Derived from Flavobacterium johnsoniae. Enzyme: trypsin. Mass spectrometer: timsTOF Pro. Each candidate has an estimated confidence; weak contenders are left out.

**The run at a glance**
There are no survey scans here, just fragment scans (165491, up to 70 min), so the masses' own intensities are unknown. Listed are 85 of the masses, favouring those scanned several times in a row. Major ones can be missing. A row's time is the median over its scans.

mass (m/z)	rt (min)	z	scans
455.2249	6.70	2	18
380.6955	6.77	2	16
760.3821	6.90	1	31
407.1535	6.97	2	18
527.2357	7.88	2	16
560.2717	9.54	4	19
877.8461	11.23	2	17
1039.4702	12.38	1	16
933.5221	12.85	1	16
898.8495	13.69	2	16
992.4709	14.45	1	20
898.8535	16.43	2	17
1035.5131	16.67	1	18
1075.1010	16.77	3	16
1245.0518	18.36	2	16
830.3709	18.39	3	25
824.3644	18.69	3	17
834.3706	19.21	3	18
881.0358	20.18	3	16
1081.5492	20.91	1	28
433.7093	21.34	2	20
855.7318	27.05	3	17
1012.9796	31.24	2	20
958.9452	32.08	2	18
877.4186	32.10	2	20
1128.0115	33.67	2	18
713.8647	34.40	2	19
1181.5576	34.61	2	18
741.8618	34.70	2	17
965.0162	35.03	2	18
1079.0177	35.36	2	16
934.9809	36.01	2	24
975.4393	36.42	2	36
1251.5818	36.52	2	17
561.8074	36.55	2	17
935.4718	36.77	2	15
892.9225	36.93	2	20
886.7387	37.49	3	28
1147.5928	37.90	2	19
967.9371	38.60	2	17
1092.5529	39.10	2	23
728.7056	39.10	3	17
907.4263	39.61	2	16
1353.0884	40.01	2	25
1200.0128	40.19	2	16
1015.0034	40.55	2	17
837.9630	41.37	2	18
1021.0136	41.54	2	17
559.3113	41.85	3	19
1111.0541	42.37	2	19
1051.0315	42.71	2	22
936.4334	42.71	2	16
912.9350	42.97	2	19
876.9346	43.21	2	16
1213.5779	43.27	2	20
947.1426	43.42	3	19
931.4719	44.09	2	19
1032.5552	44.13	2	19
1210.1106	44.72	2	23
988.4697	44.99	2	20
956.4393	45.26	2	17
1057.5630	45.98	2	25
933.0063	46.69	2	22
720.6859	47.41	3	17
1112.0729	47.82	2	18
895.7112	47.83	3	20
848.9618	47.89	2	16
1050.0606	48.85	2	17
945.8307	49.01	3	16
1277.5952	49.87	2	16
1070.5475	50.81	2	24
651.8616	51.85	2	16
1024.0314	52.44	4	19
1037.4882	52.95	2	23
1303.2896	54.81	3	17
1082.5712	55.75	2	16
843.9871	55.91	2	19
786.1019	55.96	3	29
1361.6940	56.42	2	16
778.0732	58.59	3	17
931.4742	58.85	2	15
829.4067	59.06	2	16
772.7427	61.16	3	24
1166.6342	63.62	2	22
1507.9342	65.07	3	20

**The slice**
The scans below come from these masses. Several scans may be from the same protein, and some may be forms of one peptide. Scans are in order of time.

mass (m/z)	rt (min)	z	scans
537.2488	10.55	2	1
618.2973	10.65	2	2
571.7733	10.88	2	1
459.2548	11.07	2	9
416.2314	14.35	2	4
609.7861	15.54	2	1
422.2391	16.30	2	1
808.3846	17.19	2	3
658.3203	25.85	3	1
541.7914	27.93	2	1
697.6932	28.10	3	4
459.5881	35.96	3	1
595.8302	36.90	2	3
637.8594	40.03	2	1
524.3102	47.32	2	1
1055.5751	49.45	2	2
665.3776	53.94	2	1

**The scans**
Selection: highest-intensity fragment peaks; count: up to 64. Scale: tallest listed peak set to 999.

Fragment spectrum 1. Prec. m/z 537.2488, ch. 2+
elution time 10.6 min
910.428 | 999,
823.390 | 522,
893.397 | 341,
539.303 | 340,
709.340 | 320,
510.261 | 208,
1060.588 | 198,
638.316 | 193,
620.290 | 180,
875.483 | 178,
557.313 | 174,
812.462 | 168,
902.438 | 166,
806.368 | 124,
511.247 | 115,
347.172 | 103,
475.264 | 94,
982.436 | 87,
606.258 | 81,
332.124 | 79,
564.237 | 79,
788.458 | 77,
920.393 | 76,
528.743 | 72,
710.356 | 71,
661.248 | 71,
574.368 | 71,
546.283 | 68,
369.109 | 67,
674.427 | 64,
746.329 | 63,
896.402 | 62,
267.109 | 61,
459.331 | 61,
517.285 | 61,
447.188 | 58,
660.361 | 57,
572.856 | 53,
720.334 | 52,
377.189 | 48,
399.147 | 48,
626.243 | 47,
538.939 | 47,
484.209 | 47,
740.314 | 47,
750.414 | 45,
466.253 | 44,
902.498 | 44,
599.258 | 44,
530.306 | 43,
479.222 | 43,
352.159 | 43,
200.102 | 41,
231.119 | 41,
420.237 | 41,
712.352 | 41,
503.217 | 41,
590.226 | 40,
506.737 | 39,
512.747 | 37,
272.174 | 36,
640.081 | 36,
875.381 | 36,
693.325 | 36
Ion assignments: {"510.261": "y4", "638.316": "y5", "709.340": "y6", "823.390": "y7", "910.428": "y8", "564.237": "b5", "806.368": "y7-NH3", "893.397": "y8-NH3", "528.743": "parent-NH3(2+)", "200.102": "int. AQ"}
Potential peptides:
1) YSNAQYEAK 99%

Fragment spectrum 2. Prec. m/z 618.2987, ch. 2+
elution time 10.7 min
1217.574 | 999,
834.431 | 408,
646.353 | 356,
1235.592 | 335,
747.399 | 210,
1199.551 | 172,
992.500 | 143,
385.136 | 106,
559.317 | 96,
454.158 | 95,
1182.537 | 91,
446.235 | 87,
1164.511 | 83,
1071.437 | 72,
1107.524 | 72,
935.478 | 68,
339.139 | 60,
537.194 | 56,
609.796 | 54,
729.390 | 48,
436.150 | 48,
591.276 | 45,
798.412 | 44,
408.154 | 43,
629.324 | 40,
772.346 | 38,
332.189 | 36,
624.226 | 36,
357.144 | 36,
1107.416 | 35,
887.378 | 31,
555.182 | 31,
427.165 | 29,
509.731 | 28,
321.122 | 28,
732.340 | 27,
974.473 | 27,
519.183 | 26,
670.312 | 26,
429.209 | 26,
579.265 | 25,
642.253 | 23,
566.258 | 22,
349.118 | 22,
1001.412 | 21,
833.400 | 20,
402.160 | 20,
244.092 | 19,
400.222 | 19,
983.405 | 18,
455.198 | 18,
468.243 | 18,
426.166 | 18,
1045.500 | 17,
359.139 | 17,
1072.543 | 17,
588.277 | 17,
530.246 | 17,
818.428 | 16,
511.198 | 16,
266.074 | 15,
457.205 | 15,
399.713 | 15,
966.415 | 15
Ion assignments: {"332.189": "y3", "446.235": "y4", "559.317": "y5", "646.353": "y6", "747.399": "y7", "834.431": "y8", "935.478": "y9", "468.243": "y9(2+)", "992.500": "y10", "1107.524": "y11", "244.092": "b2", "402.160": "b4", "429.209": "y4-NH3", "629.324": "y6-NH3", "729.390": "y7-H2O", "385.136": "b4-NH3", "772.346": "b8-H2O", "887.378": "b9-NH3", "1001.412": "b10-NH3", "1235.592": "parent"}
Potential peptides:
1) QDGTSTSLNNAK 99%

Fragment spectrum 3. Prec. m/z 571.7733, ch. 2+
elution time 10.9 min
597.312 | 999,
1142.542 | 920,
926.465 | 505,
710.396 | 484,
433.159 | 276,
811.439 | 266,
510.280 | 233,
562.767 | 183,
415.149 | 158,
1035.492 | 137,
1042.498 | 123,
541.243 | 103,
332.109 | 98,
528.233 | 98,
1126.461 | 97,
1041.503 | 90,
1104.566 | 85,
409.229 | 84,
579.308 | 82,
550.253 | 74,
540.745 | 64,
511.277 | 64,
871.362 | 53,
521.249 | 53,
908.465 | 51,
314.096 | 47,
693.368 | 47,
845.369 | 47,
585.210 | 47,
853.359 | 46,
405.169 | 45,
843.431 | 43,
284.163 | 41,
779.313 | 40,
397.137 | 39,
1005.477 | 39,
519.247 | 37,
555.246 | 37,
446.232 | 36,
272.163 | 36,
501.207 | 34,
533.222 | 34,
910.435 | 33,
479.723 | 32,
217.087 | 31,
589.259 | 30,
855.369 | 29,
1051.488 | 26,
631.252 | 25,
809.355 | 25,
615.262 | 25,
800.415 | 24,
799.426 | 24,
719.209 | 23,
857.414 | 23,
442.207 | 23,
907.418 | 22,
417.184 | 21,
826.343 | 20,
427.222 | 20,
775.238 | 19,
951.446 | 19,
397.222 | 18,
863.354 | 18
Ion assignments: {"409.229": "y3", "510.280": "y4", "597.312": "y5", "710.396": "y6", "811.439": "y7", "926.465": "y8", "1041.503": "y9", "521.249": "y9(2+)", "332.109": "b3", "433.159": "b4", "871.362": "b8", "579.308": "y5-H2O", "693.368": "y6-NH3", "397.222": "y7-H2O(2+)", "908.465": "y8-H2O", "314.096": "b3-H2O", "415.149": "b4-H2O", "528.233": "b5-H2O", "615.262": "b6-H2O", "853.359": "b8-H2O", "562.767": "parent-H2O(2+)", "1142.542": "parent"}
Potential peptides:
1) TDDTISTHPR 99%

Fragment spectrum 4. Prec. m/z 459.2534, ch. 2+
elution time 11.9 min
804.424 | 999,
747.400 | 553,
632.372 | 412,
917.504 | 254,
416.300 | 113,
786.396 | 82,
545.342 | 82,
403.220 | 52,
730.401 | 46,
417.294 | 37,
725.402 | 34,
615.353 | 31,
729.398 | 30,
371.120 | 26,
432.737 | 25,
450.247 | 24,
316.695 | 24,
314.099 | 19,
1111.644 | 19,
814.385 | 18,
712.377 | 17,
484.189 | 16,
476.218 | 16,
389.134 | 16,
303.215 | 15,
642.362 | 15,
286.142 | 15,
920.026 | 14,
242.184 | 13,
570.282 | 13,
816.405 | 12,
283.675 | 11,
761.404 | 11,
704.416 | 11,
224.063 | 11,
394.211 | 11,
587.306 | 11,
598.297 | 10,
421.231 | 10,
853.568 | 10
Ion assignments: {"303.215": "y2", "416.300": "y3", "545.342": "y4", "632.372": "y5", "316.695": "y5(2+)", "747.400": "y6", "804.424": "y7", "286.142": "b3", "615.353": "y5-NH3", "729.398": "y6-H2O", "450.247": "parent-H2O(2+)", "917.504": "parent", "389.134": "int. GDSE"}
Potential peptides:
1) LGDSELKR 99%

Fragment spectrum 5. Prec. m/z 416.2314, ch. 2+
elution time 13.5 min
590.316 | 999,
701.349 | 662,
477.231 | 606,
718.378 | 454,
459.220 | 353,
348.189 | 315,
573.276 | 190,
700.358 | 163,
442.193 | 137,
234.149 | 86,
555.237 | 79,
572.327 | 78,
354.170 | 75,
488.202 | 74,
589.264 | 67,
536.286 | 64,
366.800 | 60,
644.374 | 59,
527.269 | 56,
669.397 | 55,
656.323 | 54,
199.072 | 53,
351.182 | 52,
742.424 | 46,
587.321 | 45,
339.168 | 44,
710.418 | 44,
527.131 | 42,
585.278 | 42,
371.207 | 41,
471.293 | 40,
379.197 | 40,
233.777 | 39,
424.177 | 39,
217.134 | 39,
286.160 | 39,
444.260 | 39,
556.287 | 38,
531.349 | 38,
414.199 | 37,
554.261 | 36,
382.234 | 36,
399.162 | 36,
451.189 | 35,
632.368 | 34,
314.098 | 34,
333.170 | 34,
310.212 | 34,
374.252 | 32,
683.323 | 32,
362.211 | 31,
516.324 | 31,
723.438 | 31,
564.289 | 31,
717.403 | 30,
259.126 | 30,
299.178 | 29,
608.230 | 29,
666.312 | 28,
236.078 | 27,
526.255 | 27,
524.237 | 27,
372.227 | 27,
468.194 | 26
Ion assignments: {"234.149": "y2", "348.189": "y3", "477.231": "y4", "590.316": "y5", "718.378": "y6", "459.220": "y4-H2O", "700.358": "y6-H2O", "701.349": "y6-NH3", "351.182": "y6-NH3(2+)"}
Potential peptides:
1) LQIENSK 98%

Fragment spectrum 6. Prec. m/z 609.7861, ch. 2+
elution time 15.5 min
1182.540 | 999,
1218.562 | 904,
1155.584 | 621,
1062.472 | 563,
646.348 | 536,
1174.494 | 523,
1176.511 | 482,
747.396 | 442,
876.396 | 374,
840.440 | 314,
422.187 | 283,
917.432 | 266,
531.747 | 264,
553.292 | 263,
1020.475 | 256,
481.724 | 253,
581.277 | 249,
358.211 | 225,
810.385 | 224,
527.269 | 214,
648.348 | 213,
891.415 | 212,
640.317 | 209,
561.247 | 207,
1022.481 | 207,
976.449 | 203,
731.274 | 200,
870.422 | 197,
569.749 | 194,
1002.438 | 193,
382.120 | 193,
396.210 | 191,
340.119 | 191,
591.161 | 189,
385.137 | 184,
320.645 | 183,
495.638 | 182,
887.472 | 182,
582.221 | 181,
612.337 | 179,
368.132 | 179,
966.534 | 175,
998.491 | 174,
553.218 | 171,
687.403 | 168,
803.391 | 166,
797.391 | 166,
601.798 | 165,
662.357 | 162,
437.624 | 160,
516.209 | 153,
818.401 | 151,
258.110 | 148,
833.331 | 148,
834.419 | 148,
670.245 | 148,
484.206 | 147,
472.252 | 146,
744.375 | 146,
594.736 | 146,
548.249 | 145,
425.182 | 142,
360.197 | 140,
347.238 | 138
Compared with scan 2, this peptide measures about 17.03 Da lighter. Shared peaks include scan 2's y6, y7 and y8. Moved by the same mass: scan 2's b4 to 385.137.
Ion assignments: {"646.348": "y6", "747.396": "y7", "834.419": "y8", "385.137": "b4", "1218.562": "parent"}
Potential peptides:
1) [Gln->pyro-Glu]-QDGTSTSLNNAK 90%

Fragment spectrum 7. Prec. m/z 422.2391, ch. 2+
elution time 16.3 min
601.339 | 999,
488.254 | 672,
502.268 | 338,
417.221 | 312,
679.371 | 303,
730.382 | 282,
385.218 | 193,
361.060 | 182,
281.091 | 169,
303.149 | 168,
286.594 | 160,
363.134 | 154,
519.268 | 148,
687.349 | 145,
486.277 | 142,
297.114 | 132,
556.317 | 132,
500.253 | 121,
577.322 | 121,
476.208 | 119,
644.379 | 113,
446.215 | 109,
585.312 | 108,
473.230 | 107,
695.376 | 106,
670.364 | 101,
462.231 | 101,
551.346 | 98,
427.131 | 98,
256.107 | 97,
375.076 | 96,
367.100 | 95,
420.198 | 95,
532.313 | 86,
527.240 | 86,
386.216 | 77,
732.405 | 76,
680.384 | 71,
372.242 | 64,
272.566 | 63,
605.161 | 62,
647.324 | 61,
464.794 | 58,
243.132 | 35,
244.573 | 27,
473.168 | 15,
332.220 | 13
Ion assignments: {"417.221": "y3", "488.254": "y4", "601.339": "y5", "730.382": "y6", "243.132": "b2"}
Potential peptides:
1) LELAQNR 95%

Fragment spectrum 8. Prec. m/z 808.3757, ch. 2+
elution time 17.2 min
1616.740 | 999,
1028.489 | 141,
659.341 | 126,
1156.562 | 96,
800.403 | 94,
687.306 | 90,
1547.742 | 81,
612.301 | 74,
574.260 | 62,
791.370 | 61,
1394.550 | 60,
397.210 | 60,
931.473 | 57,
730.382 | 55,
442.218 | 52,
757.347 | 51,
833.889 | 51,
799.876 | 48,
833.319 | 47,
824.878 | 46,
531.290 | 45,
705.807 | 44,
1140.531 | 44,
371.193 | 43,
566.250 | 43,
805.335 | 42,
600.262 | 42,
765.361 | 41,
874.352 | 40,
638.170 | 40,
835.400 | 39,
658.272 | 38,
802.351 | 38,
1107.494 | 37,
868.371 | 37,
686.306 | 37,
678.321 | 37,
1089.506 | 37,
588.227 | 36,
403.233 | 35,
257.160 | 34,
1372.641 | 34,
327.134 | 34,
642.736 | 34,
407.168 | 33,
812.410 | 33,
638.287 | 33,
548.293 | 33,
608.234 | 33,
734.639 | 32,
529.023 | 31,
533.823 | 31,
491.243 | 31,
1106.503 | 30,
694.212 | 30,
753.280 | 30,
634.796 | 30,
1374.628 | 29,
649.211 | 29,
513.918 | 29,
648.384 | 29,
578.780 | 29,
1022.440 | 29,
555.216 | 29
Ion assignments: nothing assigned
Potential peptides: none found
A peptide near this m/z would explain some peaks: STGSQQSESLTNYSK (2+), giving y3 397.210, y5 612.301, b8 805.335, y7 812.410, y9 1028.489, b11 1106.503

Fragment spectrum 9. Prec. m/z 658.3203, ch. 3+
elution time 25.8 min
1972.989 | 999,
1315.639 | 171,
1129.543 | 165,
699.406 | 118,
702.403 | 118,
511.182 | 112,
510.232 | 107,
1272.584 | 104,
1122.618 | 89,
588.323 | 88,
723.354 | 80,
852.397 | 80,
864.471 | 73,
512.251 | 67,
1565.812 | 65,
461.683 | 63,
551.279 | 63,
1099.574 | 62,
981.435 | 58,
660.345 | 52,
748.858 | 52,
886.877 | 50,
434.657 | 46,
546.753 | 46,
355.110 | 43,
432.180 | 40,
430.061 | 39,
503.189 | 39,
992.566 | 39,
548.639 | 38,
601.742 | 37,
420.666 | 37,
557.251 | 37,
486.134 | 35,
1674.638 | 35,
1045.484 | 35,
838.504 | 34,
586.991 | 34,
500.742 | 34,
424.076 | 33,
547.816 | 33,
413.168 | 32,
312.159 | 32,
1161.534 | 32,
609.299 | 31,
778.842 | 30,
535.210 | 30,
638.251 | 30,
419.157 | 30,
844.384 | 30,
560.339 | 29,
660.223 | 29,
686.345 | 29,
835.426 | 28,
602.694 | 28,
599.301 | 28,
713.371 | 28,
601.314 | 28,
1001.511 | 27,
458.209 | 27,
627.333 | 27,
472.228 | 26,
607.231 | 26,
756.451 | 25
Ion assignments: nothing assigned
Potential peptides: none found
A peptide near this m/z would explain some peaks: RFNAVIYKEENVYGDR (3+), giving y4 510.232, b5 588.323, y5 609.299, b7 864.471, b8 992.566, y10 1272.584

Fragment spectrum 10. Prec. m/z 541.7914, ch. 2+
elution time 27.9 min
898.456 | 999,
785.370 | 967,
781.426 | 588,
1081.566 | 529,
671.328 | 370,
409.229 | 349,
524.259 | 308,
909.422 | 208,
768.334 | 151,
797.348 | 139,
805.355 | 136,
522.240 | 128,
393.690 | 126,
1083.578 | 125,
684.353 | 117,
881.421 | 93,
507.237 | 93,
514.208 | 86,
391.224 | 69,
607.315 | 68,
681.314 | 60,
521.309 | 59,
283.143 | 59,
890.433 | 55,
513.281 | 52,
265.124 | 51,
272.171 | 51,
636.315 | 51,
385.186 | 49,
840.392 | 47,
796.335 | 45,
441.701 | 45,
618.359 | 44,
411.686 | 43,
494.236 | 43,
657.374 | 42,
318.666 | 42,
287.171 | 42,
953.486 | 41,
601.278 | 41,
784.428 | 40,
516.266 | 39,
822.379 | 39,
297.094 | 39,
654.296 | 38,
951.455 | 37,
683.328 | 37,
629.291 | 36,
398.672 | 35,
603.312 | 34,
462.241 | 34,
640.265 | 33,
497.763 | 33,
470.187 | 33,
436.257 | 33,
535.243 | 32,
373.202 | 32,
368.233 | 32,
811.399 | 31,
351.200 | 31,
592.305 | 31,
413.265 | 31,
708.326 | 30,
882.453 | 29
Ion assignments: {"272.171": "y2", "409.229": "y3", "524.259": "y4", "671.328": "y5", "785.370": "y6", "898.456": "y7", "507.237": "y4-NH3", "654.296": "y5-NH3", "768.334": "y6-NH3", "881.421": "y7-NH3", "497.763": "y8-NH3(2+)", "514.208": "int. NFDH"}
Potential peptides:
1) ALINFDHPR 99%

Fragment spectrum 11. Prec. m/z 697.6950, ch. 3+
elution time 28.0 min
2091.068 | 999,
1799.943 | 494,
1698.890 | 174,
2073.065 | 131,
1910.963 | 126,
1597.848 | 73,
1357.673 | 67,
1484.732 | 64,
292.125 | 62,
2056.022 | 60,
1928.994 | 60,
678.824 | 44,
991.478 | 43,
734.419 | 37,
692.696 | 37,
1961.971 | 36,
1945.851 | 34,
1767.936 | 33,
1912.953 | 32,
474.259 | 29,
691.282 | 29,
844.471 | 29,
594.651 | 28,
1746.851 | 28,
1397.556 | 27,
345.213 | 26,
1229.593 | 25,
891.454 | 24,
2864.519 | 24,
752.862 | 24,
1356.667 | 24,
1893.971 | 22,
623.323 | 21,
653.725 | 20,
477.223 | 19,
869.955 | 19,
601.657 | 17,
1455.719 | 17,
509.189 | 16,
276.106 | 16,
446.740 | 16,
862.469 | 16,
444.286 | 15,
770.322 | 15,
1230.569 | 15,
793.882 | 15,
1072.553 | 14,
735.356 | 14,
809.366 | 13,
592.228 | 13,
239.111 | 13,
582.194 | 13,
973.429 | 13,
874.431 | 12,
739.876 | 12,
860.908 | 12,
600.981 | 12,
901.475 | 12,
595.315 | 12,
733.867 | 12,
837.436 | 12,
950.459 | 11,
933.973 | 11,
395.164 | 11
Ion assignments: {"345.213": "y3", "474.259": "y4", "734.419": "y6", "862.469": "y7", "1356.667": "y11", "678.824": "y11(2+)", "1484.732": "y12", "1597.848": "y13", "1698.890": "y14", "1799.943": "y15", "292.125": "b2", "1229.593": "b10", "1357.673": "b11", "752.862": "b12(2+)", "1746.851": "b14", "844.471": "y7-H2O", "733.867": "y12-H2O(2+)", "891.454": "y15-H2O(2+)", "1910.963": "y16-NH3", "2091.068": "parent"}
Potential peptides:
1) YQTTLKPMHEQFIEPTK 99%

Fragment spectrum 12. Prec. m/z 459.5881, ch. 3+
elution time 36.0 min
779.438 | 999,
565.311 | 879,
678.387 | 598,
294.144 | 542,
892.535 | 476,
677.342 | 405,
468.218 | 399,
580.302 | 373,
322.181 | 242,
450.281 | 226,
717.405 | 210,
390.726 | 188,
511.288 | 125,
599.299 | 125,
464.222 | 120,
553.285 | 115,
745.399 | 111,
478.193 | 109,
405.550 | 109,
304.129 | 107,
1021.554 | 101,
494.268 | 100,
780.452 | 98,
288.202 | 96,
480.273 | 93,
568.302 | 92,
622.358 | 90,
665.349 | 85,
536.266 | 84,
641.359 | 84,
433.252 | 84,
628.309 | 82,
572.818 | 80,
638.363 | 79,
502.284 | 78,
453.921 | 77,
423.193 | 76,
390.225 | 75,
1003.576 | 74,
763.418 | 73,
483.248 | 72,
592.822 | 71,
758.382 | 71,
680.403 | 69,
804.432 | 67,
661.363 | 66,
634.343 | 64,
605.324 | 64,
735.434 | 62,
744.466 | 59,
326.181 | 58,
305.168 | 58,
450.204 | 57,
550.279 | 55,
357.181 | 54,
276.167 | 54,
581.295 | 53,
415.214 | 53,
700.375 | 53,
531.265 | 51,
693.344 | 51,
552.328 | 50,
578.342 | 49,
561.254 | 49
Ion assignments: {"322.181": "y2", "450.281": "y3", "565.311": "y4", "678.387": "y5", "779.438": "y6", "390.225": "y6(2+)", "892.535": "y7", "1021.554": "y8", "511.288": "y8(2+)", "433.252": "y3-NH3", "661.363": "y5-NH3", "1003.576": "y8-H2O", "502.284": "y8-H2O(2+)", "468.218": "b4-NH3", "580.302": "b5-H2O", "581.295": "b5-NH3", "592.822": "b10-H2O(2+)", "453.921": "parent-NH3(3+)"}
Potential peptides:
1) QNLEITLDKFR 99%

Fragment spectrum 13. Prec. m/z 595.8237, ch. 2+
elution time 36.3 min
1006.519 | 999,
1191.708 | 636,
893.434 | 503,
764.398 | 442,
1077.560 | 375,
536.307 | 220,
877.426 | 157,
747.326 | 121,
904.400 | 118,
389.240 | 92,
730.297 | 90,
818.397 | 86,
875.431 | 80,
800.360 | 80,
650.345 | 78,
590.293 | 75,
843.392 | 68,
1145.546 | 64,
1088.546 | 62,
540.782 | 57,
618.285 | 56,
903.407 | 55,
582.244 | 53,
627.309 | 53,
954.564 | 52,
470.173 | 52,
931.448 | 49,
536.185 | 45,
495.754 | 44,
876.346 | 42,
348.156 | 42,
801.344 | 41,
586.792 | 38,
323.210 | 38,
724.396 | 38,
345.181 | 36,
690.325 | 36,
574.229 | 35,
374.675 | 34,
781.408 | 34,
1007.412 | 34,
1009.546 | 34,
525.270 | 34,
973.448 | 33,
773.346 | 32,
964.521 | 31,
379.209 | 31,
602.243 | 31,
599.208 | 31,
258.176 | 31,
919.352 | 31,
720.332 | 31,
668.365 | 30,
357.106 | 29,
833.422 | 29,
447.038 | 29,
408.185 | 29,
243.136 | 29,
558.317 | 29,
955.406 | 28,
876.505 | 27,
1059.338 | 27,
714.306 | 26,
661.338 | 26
Ion assignments: {"389.240": "y3", "536.307": "y4", "650.345": "y5", "764.398": "y6", "893.434": "y7", "1006.519": "y8", "1077.560": "y9", "931.448": "b8", "875.431": "y7-H2O", "243.136": "int. LE"}
Potential peptides:
1) IALENNFEIK 99%

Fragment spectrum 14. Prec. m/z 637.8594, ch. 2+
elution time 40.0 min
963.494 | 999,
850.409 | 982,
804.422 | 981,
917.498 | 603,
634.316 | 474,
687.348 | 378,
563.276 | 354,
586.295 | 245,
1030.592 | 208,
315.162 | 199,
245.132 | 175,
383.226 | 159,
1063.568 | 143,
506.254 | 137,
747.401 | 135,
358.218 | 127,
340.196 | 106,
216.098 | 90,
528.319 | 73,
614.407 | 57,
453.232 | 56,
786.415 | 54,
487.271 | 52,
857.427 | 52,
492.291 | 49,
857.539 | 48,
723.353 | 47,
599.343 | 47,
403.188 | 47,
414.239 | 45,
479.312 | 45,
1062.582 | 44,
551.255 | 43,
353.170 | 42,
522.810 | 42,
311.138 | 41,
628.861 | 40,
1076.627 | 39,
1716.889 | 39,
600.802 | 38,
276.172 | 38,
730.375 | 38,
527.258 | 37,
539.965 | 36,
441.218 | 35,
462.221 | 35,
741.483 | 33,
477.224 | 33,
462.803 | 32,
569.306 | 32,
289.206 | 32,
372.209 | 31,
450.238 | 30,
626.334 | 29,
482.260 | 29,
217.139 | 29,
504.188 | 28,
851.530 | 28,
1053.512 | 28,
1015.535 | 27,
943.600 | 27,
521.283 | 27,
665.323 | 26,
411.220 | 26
Ion assignments: {"506.254": "y6", "563.276": "y7", "634.316": "y8", "747.401": "y9", "804.422": "y10", "917.498": "y11", "1030.592": "y12", "245.132": "b2", "358.218": "b3", "528.319": "b5", "730.375": "y9-NH3", "786.415": "y10-H2O", "217.139": "a2", "628.861": "parent-H2O(2+)", "216.098": "int. GGT"}
Potential peptides:
1) MLIIGIAGGTGSGK 99%

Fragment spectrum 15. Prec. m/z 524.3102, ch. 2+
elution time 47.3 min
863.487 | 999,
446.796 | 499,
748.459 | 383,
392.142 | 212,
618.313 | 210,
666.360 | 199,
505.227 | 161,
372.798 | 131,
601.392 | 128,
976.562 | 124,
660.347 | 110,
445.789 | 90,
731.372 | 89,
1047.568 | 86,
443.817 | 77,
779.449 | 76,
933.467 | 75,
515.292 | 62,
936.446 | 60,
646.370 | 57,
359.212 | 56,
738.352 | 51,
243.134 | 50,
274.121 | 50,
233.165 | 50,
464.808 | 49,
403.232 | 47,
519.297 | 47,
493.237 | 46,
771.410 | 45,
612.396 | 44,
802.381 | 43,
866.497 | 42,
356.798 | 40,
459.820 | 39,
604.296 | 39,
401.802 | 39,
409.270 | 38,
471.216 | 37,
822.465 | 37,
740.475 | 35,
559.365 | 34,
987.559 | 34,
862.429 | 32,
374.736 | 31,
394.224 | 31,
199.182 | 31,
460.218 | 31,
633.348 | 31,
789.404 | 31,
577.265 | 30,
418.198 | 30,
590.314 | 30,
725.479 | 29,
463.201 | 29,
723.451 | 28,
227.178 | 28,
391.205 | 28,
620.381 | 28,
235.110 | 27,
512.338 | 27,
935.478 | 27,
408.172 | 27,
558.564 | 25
Ion assignments: {"601.392": "y5", "748.459": "y6", "374.736": "y6(2+)", "863.487": "y7", "976.562": "y8", "392.142": "int. DFE", "505.227": "int. IDFE"}
Potential peptides:
1) AIDFELLVK 60%
2) something unlisted 40%

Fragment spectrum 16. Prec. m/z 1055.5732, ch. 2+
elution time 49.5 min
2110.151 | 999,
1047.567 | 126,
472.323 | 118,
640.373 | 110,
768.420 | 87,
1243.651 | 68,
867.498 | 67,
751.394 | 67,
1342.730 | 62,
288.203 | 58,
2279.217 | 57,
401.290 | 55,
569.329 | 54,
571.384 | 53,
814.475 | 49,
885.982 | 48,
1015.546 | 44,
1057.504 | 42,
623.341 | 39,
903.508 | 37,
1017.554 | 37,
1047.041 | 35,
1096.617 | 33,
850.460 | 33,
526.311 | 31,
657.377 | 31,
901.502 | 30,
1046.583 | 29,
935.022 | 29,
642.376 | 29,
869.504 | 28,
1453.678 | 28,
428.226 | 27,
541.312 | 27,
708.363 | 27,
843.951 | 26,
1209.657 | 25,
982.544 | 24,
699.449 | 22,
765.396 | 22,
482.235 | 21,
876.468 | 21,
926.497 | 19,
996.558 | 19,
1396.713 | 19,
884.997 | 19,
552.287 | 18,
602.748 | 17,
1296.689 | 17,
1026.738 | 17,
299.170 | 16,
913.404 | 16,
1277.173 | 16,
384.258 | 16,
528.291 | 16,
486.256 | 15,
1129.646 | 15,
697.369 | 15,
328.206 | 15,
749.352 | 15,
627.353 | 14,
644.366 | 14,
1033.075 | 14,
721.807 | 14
Ion assignments: {"288.203": "y2", "401.290": "y3", "472.323": "y4", "571.384": "y5", "699.449": "y6", "814.475": "y7", "901.502": "y8", "1015.546": "y9", "1243.651": "y11", "1342.730": "y12", "884.997": "y16(2+)", "569.329": "b5", "640.373": "b6", "768.420": "b7", "867.498": "b8", "1209.657": "b11", "1296.689": "b12", "384.258": "y3-NH3", "876.468": "y16-NH3(2+)", "623.341": "b6-NH3", "751.394": "b7-NH3", "850.460": "b8-NH3", "1046.583": "parent-H2O(2+)", "2110.151": "parent", "299.170": "int. LNA"}
Potential peptides:
1) LEVLNAQVDLNSDQVALLR 99%

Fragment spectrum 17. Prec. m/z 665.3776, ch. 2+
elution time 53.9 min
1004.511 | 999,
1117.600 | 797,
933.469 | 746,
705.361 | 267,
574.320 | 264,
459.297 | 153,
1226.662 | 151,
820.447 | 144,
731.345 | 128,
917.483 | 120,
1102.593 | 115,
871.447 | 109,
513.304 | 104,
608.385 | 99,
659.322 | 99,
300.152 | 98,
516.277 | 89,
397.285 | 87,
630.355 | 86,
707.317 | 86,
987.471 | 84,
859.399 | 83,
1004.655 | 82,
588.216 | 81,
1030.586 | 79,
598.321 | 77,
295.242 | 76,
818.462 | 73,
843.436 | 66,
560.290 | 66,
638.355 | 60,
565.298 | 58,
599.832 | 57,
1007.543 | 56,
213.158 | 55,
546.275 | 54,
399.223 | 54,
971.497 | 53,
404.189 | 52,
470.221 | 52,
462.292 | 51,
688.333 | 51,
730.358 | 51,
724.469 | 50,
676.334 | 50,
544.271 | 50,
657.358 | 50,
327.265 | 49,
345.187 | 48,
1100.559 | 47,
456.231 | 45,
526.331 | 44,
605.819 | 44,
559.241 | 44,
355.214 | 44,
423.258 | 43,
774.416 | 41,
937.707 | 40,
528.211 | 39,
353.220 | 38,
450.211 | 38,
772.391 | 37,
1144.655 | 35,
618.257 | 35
Ion assignments: {"459.297": "y4", "574.320": "y5", "705.361": "y6", "933.469": "y8", "1004.511": "y9", "1117.600": "y10", "213.158": "b2", "397.285": "b4", "871.447": "b8", "688.333": "y6-NH3", "987.471": "y9-NH3", "1100.559": "y10-NH3", "599.832": "y11-H2O(2+)", "399.223": "int. VLAD"}
Potential peptides:
1) LVLADLMDLAQK 99%

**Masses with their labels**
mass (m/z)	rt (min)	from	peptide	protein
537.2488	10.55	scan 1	YSNAQYEAK	Outer membrane protein TolC (A0A1M5SL23)
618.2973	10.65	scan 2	QDGTSTSLNNAK	Outer membrane protein TolC (A0A1M5SL23)
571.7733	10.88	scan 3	TDDTISTHPR	Uridine kinase (A0A1M5JQT4)
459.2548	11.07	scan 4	LGDSELKR	Outer membrane protein TolC (A0A1M5SL23)
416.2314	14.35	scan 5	LQIENSK	Outer membrane protein TolC (A0A1M5SL23)
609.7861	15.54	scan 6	[Gln->pyro-Glu]-QDGTSTSLNNAK	Outer membrane protein TolC (A0A1M5SL23)
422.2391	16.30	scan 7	LELAQNR	Outer membrane protein TolC (A0A1M5SL23)
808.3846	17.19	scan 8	unlabelled	-
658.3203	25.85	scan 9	unlabelled	-
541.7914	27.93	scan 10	ALINFDHPR	Uridine kinase (A0A1M5JQT4)
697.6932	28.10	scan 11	YQTTLKPMHEQFIEPTK	Uridine kinase (A0A1M5JQT4)
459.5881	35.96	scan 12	QNLEITLDKFR	Outer membrane protein TolC (A0A1M5SL23)
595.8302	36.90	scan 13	IALENNFEIK	Outer membrane protein TolC (A0A1M5SL23)
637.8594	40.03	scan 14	MLIIGIAGGTGSGK	Uridine kinase (A0A1M5JQT4)
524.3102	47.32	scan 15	AIDFELLVK (uncertain)	Uridine kinase (A0A1M5JQT4), if the peptide is right
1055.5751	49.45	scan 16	LEVLNAQVDLNSDQVALLR	Outer membrane protein TolC (A0A1M5SL23)
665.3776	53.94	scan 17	LVLADLMDLAQK	Outer membrane protein TolC (A0A1M5SL23)

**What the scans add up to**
- Scans 1, 2, 4, 5, 6, 7, 12, 13, 16 and 17: 9 peptides of Outer membrane protein TolC (SAMN05444388_11041, A0A1M5SL23). These scans cover residues 34-43, 85-96, 129-136, 173-179, 188-206, 242-253, 334-340, 380-390 and 413-421 of its 436 residues.
- Scans 3, 10, 11 and 14: 4 peptides of Uridine kinase (SAMN05444388_102649, A0A1M5JQT4). These scans cover residues 1-14, 51-59, 92-101 and 157-173 of its 202 residues. Scan 15 may belong here too.